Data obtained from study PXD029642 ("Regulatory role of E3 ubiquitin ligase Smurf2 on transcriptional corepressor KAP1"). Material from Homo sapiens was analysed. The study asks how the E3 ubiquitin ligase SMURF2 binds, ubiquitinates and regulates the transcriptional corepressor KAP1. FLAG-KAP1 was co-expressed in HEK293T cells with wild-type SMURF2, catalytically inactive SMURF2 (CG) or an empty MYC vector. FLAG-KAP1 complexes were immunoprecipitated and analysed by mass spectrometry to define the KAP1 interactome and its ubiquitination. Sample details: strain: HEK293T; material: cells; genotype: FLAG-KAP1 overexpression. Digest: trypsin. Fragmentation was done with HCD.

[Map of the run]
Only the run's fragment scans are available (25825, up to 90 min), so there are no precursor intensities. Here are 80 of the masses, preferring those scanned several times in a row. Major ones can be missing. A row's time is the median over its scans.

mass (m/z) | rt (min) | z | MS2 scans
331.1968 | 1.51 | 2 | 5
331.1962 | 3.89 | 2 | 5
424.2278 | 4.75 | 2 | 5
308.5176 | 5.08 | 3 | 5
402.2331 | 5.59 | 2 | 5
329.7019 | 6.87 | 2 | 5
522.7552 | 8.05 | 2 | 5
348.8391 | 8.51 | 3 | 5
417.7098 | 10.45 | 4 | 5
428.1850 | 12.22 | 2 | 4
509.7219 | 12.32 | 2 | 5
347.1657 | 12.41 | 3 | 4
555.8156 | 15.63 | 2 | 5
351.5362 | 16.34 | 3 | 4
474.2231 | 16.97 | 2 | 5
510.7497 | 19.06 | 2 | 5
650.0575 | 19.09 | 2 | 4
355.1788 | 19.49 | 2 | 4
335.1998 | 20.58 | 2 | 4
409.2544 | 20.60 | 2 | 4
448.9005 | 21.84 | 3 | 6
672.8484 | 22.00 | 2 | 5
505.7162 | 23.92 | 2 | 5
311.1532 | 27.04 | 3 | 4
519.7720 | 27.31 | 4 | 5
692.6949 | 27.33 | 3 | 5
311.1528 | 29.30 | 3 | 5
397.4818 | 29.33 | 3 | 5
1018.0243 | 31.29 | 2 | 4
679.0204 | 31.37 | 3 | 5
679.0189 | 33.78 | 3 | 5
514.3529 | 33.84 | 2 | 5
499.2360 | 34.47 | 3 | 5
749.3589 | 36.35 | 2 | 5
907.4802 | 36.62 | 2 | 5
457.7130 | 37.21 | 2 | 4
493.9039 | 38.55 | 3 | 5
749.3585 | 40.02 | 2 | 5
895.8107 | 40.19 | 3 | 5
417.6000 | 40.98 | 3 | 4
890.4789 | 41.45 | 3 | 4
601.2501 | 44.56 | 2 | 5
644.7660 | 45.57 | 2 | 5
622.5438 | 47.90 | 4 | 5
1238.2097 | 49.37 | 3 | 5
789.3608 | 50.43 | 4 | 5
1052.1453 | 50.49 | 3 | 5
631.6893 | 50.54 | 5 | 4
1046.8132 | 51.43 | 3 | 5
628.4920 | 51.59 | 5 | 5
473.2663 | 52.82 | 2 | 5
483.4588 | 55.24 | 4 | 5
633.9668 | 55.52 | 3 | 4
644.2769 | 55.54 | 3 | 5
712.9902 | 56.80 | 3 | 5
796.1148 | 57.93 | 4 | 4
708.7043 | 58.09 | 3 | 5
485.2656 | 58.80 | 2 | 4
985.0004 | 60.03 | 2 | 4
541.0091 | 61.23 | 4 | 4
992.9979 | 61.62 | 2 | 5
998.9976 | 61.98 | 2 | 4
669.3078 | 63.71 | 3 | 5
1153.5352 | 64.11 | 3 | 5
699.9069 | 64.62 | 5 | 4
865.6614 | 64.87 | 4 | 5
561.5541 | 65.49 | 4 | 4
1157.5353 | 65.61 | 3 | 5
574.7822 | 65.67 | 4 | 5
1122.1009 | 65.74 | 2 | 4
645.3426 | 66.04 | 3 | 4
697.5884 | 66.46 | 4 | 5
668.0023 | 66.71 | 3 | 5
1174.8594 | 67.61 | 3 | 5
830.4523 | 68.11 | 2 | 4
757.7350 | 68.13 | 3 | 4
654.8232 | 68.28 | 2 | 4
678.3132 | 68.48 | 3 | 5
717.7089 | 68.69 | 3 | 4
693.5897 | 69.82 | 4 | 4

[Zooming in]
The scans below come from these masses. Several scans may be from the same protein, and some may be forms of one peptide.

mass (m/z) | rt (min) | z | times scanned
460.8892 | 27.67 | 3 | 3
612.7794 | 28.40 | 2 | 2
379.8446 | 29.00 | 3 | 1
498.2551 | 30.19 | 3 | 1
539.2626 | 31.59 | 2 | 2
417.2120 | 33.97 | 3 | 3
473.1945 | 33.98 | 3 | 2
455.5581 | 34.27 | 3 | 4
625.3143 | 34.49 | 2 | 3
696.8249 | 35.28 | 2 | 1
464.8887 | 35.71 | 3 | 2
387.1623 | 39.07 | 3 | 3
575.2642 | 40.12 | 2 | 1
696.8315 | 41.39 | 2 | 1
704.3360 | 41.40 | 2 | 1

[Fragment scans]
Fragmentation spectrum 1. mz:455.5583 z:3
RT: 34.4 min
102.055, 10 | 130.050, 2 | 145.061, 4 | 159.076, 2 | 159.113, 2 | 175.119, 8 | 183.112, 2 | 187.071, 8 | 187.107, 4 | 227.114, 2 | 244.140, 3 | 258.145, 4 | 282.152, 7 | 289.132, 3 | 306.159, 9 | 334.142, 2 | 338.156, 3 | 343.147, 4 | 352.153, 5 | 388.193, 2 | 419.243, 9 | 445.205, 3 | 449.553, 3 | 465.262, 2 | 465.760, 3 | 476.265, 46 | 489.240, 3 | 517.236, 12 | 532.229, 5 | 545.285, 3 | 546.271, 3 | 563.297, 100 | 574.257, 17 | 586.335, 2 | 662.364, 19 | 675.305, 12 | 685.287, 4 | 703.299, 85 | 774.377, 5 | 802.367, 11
Peak labels: y5 (563.30), b7 (703.30), y4 (476.27), y6 (662.36), b6 (574.26), b5 (517.24), a7 (675.31), b8 (802.37), E immonium (102.06), y3 (419.24), y2 (306.16), internal GE (187.07), y1 (175.12), y5(2+) (282.15), y7-NH3 (774.38), b7(2+) (352.15), b7-H2O(2+) (343.15), internal SG (145.06), internal VS (187.11), internal SGL (258.15), b7-H2O (685.29), y2-NH3 (289.13), b2 (244.14), precursor-H2O(3+) (449.55), y5-H2O (545.29), y5-NH3 (546.27), y9(2+) (489.24), b9(2+) (445.21), internal GE-CO (159.08), b2-NH3 (227.11), b4 (388.19), internal VS-CO (159.11)
Matches: {"SRSGEGEVSGLMR": "almost certain"}
Protein: Transcription intermediary factor 1-beta (TRIM28, Q13263)

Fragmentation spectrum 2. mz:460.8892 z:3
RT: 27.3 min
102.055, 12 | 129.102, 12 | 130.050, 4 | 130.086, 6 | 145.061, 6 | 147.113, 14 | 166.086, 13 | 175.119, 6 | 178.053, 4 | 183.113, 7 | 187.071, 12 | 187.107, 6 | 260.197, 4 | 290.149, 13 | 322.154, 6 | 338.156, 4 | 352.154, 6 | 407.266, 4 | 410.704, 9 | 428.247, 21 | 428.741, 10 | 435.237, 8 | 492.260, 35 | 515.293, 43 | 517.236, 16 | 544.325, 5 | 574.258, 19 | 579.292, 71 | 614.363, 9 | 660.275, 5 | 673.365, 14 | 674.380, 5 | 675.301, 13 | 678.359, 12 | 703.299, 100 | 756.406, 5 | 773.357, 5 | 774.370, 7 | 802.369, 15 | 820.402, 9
Relative to scan 1, the neutral mass is about 15.99 Da heavier. Shared peaks include that scan's b5, b6, b7, b7(2+), b8 and y1. Shifted by that mass, divided by the ion's charge: scan 1's y2 to 322.15, y3 to 435.24, y4 to 492.26, y5 to 579.29, y5(2+) to 290.15.
Peak labels: b7 (703.30), y5 (579.29), y5-CH4SO (515.29), y4 (492.26), b6 (574.26), b5 (517.24), b8 (802.37), a7 (675.30), y5(2+) (290.15), y6 (678.36), E immonium (102.06), internal GE (187.07), y6-CH4SO (614.36), y3 (435.24), a8 (774.37), y2 (322.15), b7(2+) (352.15), internal SG (145.06), y1 (175.12), internal VS (187.11)
Matches: {"SRSGEGEVSGLM(ox)R": "almost certain"}
Protein: Transcription intermediary factor 1-beta (TRIM28, Q13263)

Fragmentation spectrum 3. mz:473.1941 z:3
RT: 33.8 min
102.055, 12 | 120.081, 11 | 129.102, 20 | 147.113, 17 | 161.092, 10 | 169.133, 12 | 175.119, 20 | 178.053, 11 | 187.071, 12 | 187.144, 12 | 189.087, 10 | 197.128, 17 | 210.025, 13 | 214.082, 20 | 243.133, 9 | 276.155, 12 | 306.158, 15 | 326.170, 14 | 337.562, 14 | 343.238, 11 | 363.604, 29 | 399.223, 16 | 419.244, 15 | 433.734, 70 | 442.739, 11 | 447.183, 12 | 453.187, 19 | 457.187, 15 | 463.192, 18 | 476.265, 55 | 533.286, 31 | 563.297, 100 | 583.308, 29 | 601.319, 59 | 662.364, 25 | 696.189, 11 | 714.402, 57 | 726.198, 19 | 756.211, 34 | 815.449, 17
Relative to scan 1, this peptide measures about 52.91 Da heavier. The peaks in common include that scan's y1, y2, y3, y4, y5 and y6. Shifted by that mass: that scan's b7 to 756.21.
Peak labels: y5 (563.30), y4 (476.27), b7 (756.21), y6 (662.36), y1 (175.12), y3 (419.24), y2 (306.16), E immonium (102.06)
Matches: {"SRSGEGEVSGLMR plus an iron(III) ion in place of three protons (+52.911 Da), site not determined": "highly likely"}
Protein: Transcription intermediary factor 1-beta (TRIM28, Q13263)

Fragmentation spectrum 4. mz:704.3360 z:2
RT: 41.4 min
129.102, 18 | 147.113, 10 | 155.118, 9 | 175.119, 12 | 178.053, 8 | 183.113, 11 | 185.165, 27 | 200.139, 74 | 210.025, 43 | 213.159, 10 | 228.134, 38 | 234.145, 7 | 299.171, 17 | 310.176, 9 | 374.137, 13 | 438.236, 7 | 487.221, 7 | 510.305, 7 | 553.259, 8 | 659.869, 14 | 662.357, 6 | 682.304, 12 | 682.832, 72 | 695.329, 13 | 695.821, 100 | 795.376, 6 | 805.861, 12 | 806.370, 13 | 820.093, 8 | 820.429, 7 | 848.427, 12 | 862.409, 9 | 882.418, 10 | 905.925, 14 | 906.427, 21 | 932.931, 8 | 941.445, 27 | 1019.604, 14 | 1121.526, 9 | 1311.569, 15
Peak labels: precursor-NH3(2+) (695.82), precursor-H2O(2+) (695.33), y1 (175.12), y8 (848.43), y11 (1121.53), y6 (662.36)
Matches: {"(carb)-SRSGEGEVSGLMR": "less likely"}
Protein: Transcription intermediary factor 1-beta (TRIM28, Q13263), if the peptide is right

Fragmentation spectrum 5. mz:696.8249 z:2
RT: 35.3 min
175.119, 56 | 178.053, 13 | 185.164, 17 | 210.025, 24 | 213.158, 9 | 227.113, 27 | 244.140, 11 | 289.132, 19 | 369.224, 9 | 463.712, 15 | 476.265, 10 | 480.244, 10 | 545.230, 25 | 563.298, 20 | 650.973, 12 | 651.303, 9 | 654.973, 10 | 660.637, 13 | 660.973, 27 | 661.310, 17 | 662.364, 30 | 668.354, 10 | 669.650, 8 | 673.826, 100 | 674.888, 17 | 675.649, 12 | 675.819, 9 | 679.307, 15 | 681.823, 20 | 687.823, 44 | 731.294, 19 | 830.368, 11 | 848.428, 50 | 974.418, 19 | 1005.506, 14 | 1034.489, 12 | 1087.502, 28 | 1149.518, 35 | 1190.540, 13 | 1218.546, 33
Relative to scan 1, the neutral mass is about 27.98 Da heavier. The peaks in common include that scan's b2, y1, y4, y5 and y6. Moved by the same mass: scan 1's b5 to 545.23, b7 to 731.29, b8 to 830.37.
Peak labels: y1 (175.12), y8 (848.43), precursor-H2O(2+) (687.82), y11 (1149.52), b12 (1218.55), y6 (662.36), b11 (1087.50), b2-NH3 (227.11), b5 (545.23), y5 (563.30), b7 (731.29), y2-NH3 (289.13), b10 (974.42), a12 (1190.54), y10 (1034.49), b8 (830.37), b2 (244.14), y4 (476.27)
Matches: {"SRS(fo)GEGEVSGLMR": "highly likely"}
Protein: Transcription intermediary factor 1-beta (TRIM28, Q13263)

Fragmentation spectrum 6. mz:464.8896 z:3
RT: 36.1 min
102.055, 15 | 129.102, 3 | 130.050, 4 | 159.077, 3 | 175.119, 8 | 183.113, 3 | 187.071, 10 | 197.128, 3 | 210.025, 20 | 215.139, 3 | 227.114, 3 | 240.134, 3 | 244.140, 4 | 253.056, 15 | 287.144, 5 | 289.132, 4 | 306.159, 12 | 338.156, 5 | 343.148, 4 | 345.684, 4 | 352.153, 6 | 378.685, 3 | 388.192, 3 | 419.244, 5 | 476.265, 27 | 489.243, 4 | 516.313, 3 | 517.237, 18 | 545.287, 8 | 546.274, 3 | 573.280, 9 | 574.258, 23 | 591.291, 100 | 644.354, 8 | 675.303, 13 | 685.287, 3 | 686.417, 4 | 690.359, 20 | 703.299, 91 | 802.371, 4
Same neutral mass as scan 5, at another charge. A modification may sit on another residue here, which would move the fragments between the two sites. Shared peaks include scan 5's b2, y1 and y4.
Peak labels: y5 (591.29), b7 (703.30), y4 (476.27), b6 (574.26), y6 (690.36), b5 (517.24), E immonium (102.06), a7 (675.30), y2 (306.16), internal GE (187.07), y5-H2O (573.28), y1 (175.12), b7(2+) (352.15), y3 (419.24), y5-H2O(2+) (287.14), y2-NH3 (289.13), b2 (244.14), b8 (802.37), b7-H2O(2+) (343.15), y6(2+) (345.68), a5 (489.24), b7-H2O (685.29), b4 (388.19), b2-NH3 (227.11), internal GE-CO (159.08)
Matches: {"SRSGEGEVS(fo)GLMR": "highly likely"}
Protein: Transcription intermediary factor 1-beta (TRIM28, Q13263)

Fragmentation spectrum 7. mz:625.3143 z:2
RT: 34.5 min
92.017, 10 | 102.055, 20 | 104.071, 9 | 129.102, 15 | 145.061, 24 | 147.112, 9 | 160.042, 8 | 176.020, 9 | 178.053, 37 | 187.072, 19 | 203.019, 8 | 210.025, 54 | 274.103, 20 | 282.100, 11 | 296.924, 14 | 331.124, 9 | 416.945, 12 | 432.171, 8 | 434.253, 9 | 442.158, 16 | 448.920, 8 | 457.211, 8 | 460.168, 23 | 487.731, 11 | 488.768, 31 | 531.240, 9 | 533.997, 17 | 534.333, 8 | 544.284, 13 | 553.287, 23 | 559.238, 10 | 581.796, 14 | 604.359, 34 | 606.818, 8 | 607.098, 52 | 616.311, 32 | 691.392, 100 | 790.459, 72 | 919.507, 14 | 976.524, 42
Peak labels: y6 (691.39), y7 (790.46), y9 (976.52), y5 (604.36), precursor-H2O(2+) (616.31), y9(2+) (488.77), b2 (145.06), y10(2+) (553.29), b5 (460.17), E immonium (102.06), b3 (274.10), internal GE (187.07), b5-H2O (442.16), y1-H2O (129.10), y11(2+) (581.80), y8 (919.51), y10-H2O(2+) (544.28), b6 (559.24), y1 (147.11), a6 (531.24), b4 (331.12), y3 (434.25), a5 (432.17)
Matches: {"SGEGEVSGLMRK": "almost certain"}
Protein: Transcription intermediary factor 1-beta (TRIM28, Q13263)

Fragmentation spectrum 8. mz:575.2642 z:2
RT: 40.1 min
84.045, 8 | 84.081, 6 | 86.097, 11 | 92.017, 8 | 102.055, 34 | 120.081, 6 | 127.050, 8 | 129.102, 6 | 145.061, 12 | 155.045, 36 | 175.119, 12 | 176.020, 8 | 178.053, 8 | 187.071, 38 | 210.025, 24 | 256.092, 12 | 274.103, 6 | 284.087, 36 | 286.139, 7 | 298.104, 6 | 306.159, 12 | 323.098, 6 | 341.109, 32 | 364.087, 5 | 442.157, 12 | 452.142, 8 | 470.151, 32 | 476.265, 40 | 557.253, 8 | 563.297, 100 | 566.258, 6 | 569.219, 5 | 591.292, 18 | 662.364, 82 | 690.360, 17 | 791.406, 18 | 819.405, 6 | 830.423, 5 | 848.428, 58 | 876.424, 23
Peak labels: y4 (476.27), E immonium (102.06), y8 (876.42), y5 (591.29), y6 (690.36), y1 (175.12), b3-H2O (256.09), y2 (306.16), b2 (145.06), b5-H2O (442.16), L/I immonium (86.10), E-H2O immonium (84.05), b2-H2O (127.05), internal GEV (286.14), b3 (274.10), y7 (819.41), precursor-H2O(2+) (566.26)
Matches: {"SGEGEVS(fo)GLMR": "less likely", "S(fo)GEGEVSGLMR": "less likely", "(fo)-SGEGEVSGLMR": "less likely"}
These differ only in where the modification sits.
Protein: Transcription intermediary factor 1-beta (TRIM28, Q13263), if the peptide is right

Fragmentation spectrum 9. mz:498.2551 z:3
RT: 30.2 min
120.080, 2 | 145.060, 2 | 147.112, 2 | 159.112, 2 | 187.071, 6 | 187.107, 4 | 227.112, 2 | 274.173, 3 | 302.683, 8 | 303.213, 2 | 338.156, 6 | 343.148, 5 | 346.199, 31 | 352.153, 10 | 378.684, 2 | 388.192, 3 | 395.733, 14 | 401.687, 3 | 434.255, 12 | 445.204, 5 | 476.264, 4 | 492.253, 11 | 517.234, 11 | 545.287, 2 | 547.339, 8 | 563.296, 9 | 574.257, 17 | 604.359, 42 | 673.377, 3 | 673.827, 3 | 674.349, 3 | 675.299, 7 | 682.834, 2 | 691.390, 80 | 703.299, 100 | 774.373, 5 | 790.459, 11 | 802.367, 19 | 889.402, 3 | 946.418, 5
Relative to scan 1, the neutral mass is about 128.09 Da heavier. The peaks in common include that scan's b4, b5, b6, b7, b7(2+), b8 and b9(2+). Shifted by that mass: that scan's y1 to 303.21 (y2 here), y2 to 434.26 (y3 here), y3 to 547.34 (y4 here), y4 to 604.36 (y5 here), y5 to 691.39 (y6 here).
Peak labels: b7 (703.30), y6 (691.39), y5 (604.36), y6(2+) (346.20), b8 (802.37), b6 (574.26), y7(2+) (395.73), y3 (434.26), precursor-H2O(3+) (492.25), y7 (790.46), b5 (517.23), b7(2+) (352.15), y5(2+) (302.68), y4 (547.34), internal GE (187.07), b7-H2O(2+) (343.15), b10 (946.42), a8 (774.37), b9(2+) (445.20), internal VS (187.11), b8(2+) (401.69), y4(2+) (274.17), y6-H2O (673.38), b13(2+) (673.83), b4 (388.19), b9 (889.40), internal SG (145.06), y2 (303.21), y1 (147.11), b2-NH3 (227.11), internal VS-CO (159.11)
Matches: {"SRSGEGEVSGLMRK": "almost certain"}
Protein: Transcription intermediary factor 1-beta (TRIM28, Q13263)

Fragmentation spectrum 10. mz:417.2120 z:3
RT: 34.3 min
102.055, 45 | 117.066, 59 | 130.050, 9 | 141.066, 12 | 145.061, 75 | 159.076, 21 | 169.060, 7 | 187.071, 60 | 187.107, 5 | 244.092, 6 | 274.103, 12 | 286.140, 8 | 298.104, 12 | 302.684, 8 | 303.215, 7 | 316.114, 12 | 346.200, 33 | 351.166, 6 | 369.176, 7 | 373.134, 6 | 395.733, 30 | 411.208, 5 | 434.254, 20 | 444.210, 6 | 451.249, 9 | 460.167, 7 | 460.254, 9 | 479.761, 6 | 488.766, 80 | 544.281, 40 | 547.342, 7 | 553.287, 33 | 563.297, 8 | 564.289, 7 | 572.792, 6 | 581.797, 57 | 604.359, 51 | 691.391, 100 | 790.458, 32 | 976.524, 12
Same neutral mass as scan 7, at another charge and at about the same time. Recurring here: that scan's y3, y5, y6, y7, y9, y9(2+), y10(2+) and y11(2+).
Peak labels: y6 (691.39), y9(2+) (488.77), b2 (145.06), internal GE (187.07), a2 (117.07), y11(2+) (581.80), y5 (604.36), E immonium (102.06), y10-H2O(2+) (544.28), y10(2+) (553.29), y6(2+) (346.20), y7 (790.46), y7(2+) (395.73), internal GE-CO (159.08), y3 (434.25), internal EGE (316.11), internal EGE-H2O (298.10), y9 (976.52), b3 (274.10), y8(2+) (460.25), y8-H2O(2+) (451.25), internal GEV (286.14), y5(2+) (302.68), internal GE-H2O (169.06), y4 (547.34), b5 (460.17), y2 (303.22), y11-H2O(2+) (572.79), y9-H2O(2+) (479.76), internal GEG (244.09), internal GEGE (373.13), precursor-H2O(3+) (411.21), internal VS (187.11)
Matches: {"SGEGEVSGLMRK": "almost certain"}
Protein: Transcription intermediary factor 1-beta (TRIM28, Q13263)

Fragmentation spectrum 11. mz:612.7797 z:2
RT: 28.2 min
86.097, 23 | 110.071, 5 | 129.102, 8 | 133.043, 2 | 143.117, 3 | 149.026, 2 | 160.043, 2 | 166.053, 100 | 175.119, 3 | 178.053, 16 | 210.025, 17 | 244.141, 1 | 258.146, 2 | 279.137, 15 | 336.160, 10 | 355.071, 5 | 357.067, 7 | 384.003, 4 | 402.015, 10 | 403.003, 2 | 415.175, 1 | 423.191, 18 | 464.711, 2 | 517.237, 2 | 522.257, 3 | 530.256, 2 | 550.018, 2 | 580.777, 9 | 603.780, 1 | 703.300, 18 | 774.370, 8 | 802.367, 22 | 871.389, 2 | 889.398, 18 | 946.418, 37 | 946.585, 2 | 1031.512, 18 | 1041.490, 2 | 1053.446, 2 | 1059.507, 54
Relative to scan 2, the neutral mass is about 156.10 Da lighter. Recurring here: that scan's b5, b7 and b8. Moved by the same mass: that scan's y2 to 166.05 (y1 here), y3 to 279.14 (y2 here), y4 to 336.16 (y3 here), y5 to 423.19 (y4 here), y6 to 522.26 (y5 here).
Peak labels: y1 (166.05), b11 (1059.51), b10 (946.42), L/I immonium (86.10), b8 (802.37), b7 (703.30), y4 (423.19), b9 (889.40), a11 (1031.51), y2 (279.14), y3 (336.16), precursor-CH4SO(2+) (580.78), a8 (774.37), y5 (522.26), b5 (517.24), b9-H2O (871.39), b11(2+) (530.26), b10-H2O(2+) (464.71), b11-H2O (1041.49), internal SGL (258.15), b2 (244.14), precursor-H2O(2+) (603.78)
Matches: {"SRSGEGEVSGLM(ox)": "almost certain"}
Protein: Transcription intermediary factor 1-beta (TRIM28, Q13263)

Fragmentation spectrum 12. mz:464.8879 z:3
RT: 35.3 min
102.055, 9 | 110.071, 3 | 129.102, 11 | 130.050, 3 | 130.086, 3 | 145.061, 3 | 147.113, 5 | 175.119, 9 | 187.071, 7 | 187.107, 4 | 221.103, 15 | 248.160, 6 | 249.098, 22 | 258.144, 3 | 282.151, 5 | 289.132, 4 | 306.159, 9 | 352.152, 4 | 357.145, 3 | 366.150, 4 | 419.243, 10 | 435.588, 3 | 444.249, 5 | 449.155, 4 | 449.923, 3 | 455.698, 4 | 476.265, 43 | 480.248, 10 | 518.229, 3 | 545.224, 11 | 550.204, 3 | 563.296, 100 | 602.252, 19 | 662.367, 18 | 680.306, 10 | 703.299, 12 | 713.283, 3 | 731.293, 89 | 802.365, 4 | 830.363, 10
Peak labels: y5 (563.30), b7 (731.29), y4 (476.27), b6 (602.25), y6 (662.37), a7 (703.30), b8 (830.36), y3 (419.24), E immonium (102.06), y1 (175.12), y2 (306.16), internal GE (187.07), y5(2+) (282.15), a8 (802.37), y2-NH3 (289.13), internal VS (187.11), b7(2+) (366.15), internal SGL (258.14), internal SG (145.06), b7-H2O(2+) (357.15), b7-H2O (713.28)
Matches: {"(fo)-SRSGEGEVSGLMR": "about even", "SRS(fo)GEGEVSGLMR": "less likely", "S(fo)RSGEGEVSGLMR": "less likely"}
These differ only in where the modification sits.
Protein: Transcription intermediary factor 1-beta (TRIM28, Q13263)

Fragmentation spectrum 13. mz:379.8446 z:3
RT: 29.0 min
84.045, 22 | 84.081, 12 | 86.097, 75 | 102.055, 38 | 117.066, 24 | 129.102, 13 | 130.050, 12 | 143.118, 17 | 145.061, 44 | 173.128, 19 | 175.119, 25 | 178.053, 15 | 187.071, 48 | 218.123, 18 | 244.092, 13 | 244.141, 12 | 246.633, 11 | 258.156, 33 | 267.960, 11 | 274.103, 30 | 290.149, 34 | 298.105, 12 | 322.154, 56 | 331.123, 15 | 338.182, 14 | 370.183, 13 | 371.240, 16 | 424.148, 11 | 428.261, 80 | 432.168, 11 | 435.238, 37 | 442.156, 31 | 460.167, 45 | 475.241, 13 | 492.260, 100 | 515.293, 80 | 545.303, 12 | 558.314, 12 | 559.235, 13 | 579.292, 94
Compared with scan 2, this peptide measures about 243.13 Da lighter. The peaks in common include that scan's y1, y2, y3, y4, y5 and y5(2+). Shifted by that mass: scan 2's b5 to 274.10 (b3 here), b6 to 331.12 (b4 here), b7 to 460.17 (b5 here), b8 to 559.24 (b6 here).
Peak labels: y4 (492.26), y5 (579.29), y5-CH4SO (515.29), y4-CH4SO (428.26), L/I immonium (86.10), y2 (322.15), internal GE (187.07), b5 (460.17), b2 (145.06), E immonium (102.06), y3 (435.24), y5(2+) (290.15), y2-CH4SO (258.16), b5-H2O (442.16), b3 (274.10), y1 (175.12), a2 (117.07), E-H2O immonium (84.05), y3(2+) (218.12), y3-CH4SO (371.24), b4 (331.12), b6 (559.24), internal GEG (244.09), y4(2+) (246.63)
Matches: {"SGEGEVSGLM(ox)R": "almost certain"}
Protein: Transcription intermediary factor 1-beta (TRIM28, Q13263)

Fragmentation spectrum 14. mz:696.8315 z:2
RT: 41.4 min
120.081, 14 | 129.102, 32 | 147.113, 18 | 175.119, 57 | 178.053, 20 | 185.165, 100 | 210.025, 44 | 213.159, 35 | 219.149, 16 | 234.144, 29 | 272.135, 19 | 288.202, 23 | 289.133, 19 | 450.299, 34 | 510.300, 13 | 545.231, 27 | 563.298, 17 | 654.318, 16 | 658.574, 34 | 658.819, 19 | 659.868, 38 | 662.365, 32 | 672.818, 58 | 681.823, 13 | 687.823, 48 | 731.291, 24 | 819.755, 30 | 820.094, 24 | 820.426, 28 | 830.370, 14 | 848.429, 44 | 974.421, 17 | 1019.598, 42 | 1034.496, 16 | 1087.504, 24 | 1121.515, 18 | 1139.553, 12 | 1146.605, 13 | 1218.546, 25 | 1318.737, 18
Same precursor as scan 5, but 6 min later. A modification may sit on another residue here, which would move the fragments between the two sites. Shared peaks include that scan's b10, b11, b12, y1, y5, y6, y8 and y10.
Peak labels: y1 (175.12), precursor-H2O(2+) (687.82), y8 (848.43), y6 (662.37), b5 (545.23), b12 (1218.55), b11 (1087.50), b7 (731.29), b2 (272.14), y2-NH3 (289.13), y11 (1121.52), y5 (563.30), b10 (974.42), y10 (1034.50), b8 (830.37)
Matches: {"S(fo)RSGEGEVSGLMR": "more likely than not", "(fo)-SRSGEGEVSGLMR": "less likely"}
These differ only in where the modification sits.
Protein: Transcription intermediary factor 1-beta (TRIM28, Q13263)

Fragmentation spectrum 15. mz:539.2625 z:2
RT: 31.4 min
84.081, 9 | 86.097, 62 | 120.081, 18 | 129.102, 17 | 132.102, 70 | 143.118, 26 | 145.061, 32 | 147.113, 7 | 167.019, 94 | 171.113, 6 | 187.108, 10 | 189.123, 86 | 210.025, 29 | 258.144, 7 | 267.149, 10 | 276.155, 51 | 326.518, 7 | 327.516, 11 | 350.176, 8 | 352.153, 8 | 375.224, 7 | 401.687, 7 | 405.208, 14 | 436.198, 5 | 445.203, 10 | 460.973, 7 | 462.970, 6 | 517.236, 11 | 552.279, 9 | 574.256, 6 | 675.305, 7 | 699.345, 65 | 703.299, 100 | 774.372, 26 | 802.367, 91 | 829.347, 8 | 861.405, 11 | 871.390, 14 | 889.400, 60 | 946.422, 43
Compared with scan 1, the neutral mass is about 287.14 Da lighter. The peaks in common include scan 1's b5, b6, b7, b7(2+), b8 and b9(2+). Shifted by that mass: scan 1's y3 to 132.10 (y1 here), y4 to 189.12 (y2 here), y5 to 276.16 (y3 here), y6 to 375.22 (y4 here).
Peak labels: b7 (703.30), b8 (802.37), y2 (189.12), y1 (132.10), L/I immonium (86.10), b9 (889.40), y3 (276.16), b10 (946.42), internal SG (145.06), a8 (774.37), b9-H2O (871.39), a9 (861.41), b5 (517.24), b9(2+) (445.20), internal VS (187.11), b7(2+) (352.15), b8(2+) (401.69), y4 (375.22), a7 (675.31), y3-H2O (258.14), y2-H2O (171.11), b6 (574.26), b9-H2O(2+) (436.20)
Matches: {"SRSGEGEVSGL": "almost certain"}
Protein: Transcription intermediary factor 1-beta (TRIM28, Q13263)

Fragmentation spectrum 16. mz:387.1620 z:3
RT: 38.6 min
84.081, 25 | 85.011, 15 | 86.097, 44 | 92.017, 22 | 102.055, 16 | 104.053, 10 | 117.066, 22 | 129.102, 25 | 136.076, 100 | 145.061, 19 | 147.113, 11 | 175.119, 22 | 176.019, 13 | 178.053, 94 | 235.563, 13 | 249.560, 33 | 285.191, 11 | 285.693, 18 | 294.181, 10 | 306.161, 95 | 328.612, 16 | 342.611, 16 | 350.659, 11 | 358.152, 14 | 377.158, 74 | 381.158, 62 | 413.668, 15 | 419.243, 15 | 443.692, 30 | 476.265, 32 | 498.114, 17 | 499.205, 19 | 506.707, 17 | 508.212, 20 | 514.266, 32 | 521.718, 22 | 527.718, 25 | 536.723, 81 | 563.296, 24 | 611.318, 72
Compared with scan 7, this peptide measures about 90.15 Da lighter. The peaks in common include that scan's b2. Shifted by that mass, divided by the ion's charge: scan 7's y9(2+) to 443.69 (y8(2+) here), y10(2+) to 508.21 (y9(2+) here), y11(2+) to 536.72 (y10(2+) here).
Peak labels: y2 (306.16), y10(2+) (536.72), precursor-H2O(3+) (381.16), L/I immonium (86.10), y4 (476.27), y8(2+) (443.69), y10-H2O(2+) (527.72), y5 (563.30), a2 (117.07), y1 (175.12), y9(2+) (508.21), b2 (145.06), y9-H2O(2+) (499.21), b5 (498.11), E immonium (102.06), y3 (419.24), y10(3+) (358.15), M immonium (104.05)
Matches: {"SGEGEVSGLMR and a calcium ion in place of two protons (+37.947 Da), position not fixed by the fragments": "highly likely"}
Protein: Transcription intermediary factor 1-beta (TRIM28, Q13263)

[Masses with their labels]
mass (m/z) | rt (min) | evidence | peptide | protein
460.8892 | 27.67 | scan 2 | SRSGEGEVSGLM(ox)R | TRIM28
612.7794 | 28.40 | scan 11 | SRSGEGEVSGLM(ox) | TRIM28
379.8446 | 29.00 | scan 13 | SGEGEVSGLM(ox)R | TRIM28
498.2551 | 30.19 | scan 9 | SRSGEGEVSGLMRK | TRIM28
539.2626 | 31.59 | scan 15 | SRSGEGEVSGL | TRIM28
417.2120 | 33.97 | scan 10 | SGEGEVSGLMRK | TRIM28
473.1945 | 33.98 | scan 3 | SRSGEGEVSGLMR with an iron(III) ion in place of three protons (+52.911 Da) (unlocalised) | TRIM28
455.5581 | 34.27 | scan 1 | SRSGEGEVSGLMR | TRIM28
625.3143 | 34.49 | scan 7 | SGEGEVSGLMRK | TRIM28
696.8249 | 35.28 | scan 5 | SRS(fo)GEGEVSGLMR | TRIM28
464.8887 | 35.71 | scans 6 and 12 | SRSGEGEVS(fo)GLMR | TRIM28
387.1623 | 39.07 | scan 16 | SGEGEVSGLMR with a calcium ion in place of two protons (+37.947 Da); the site is not settled | TRIM28
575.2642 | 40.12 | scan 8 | SGEGEVS(fo)GLMR (only a guess) | TRIM28, if the peptide is right
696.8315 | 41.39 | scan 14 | S(fo)RSGEGEVSGLMR (site uncertain) | TRIM28
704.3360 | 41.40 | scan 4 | (carb)-SRSGEGEVSGLMR (only a guess) | TRIM28, if the peptide is right

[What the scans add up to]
- Scans 1, 2, 3, 5, 6, 7, 9, 10, 11, 12, 13, 14, 15 and 16: 6 peptides of Transcription intermediary factor 1-beta (TRIM28, Q13263). These scans cover residues 471-484 of its 835 residues. Scans 4 and 8 may belong here too.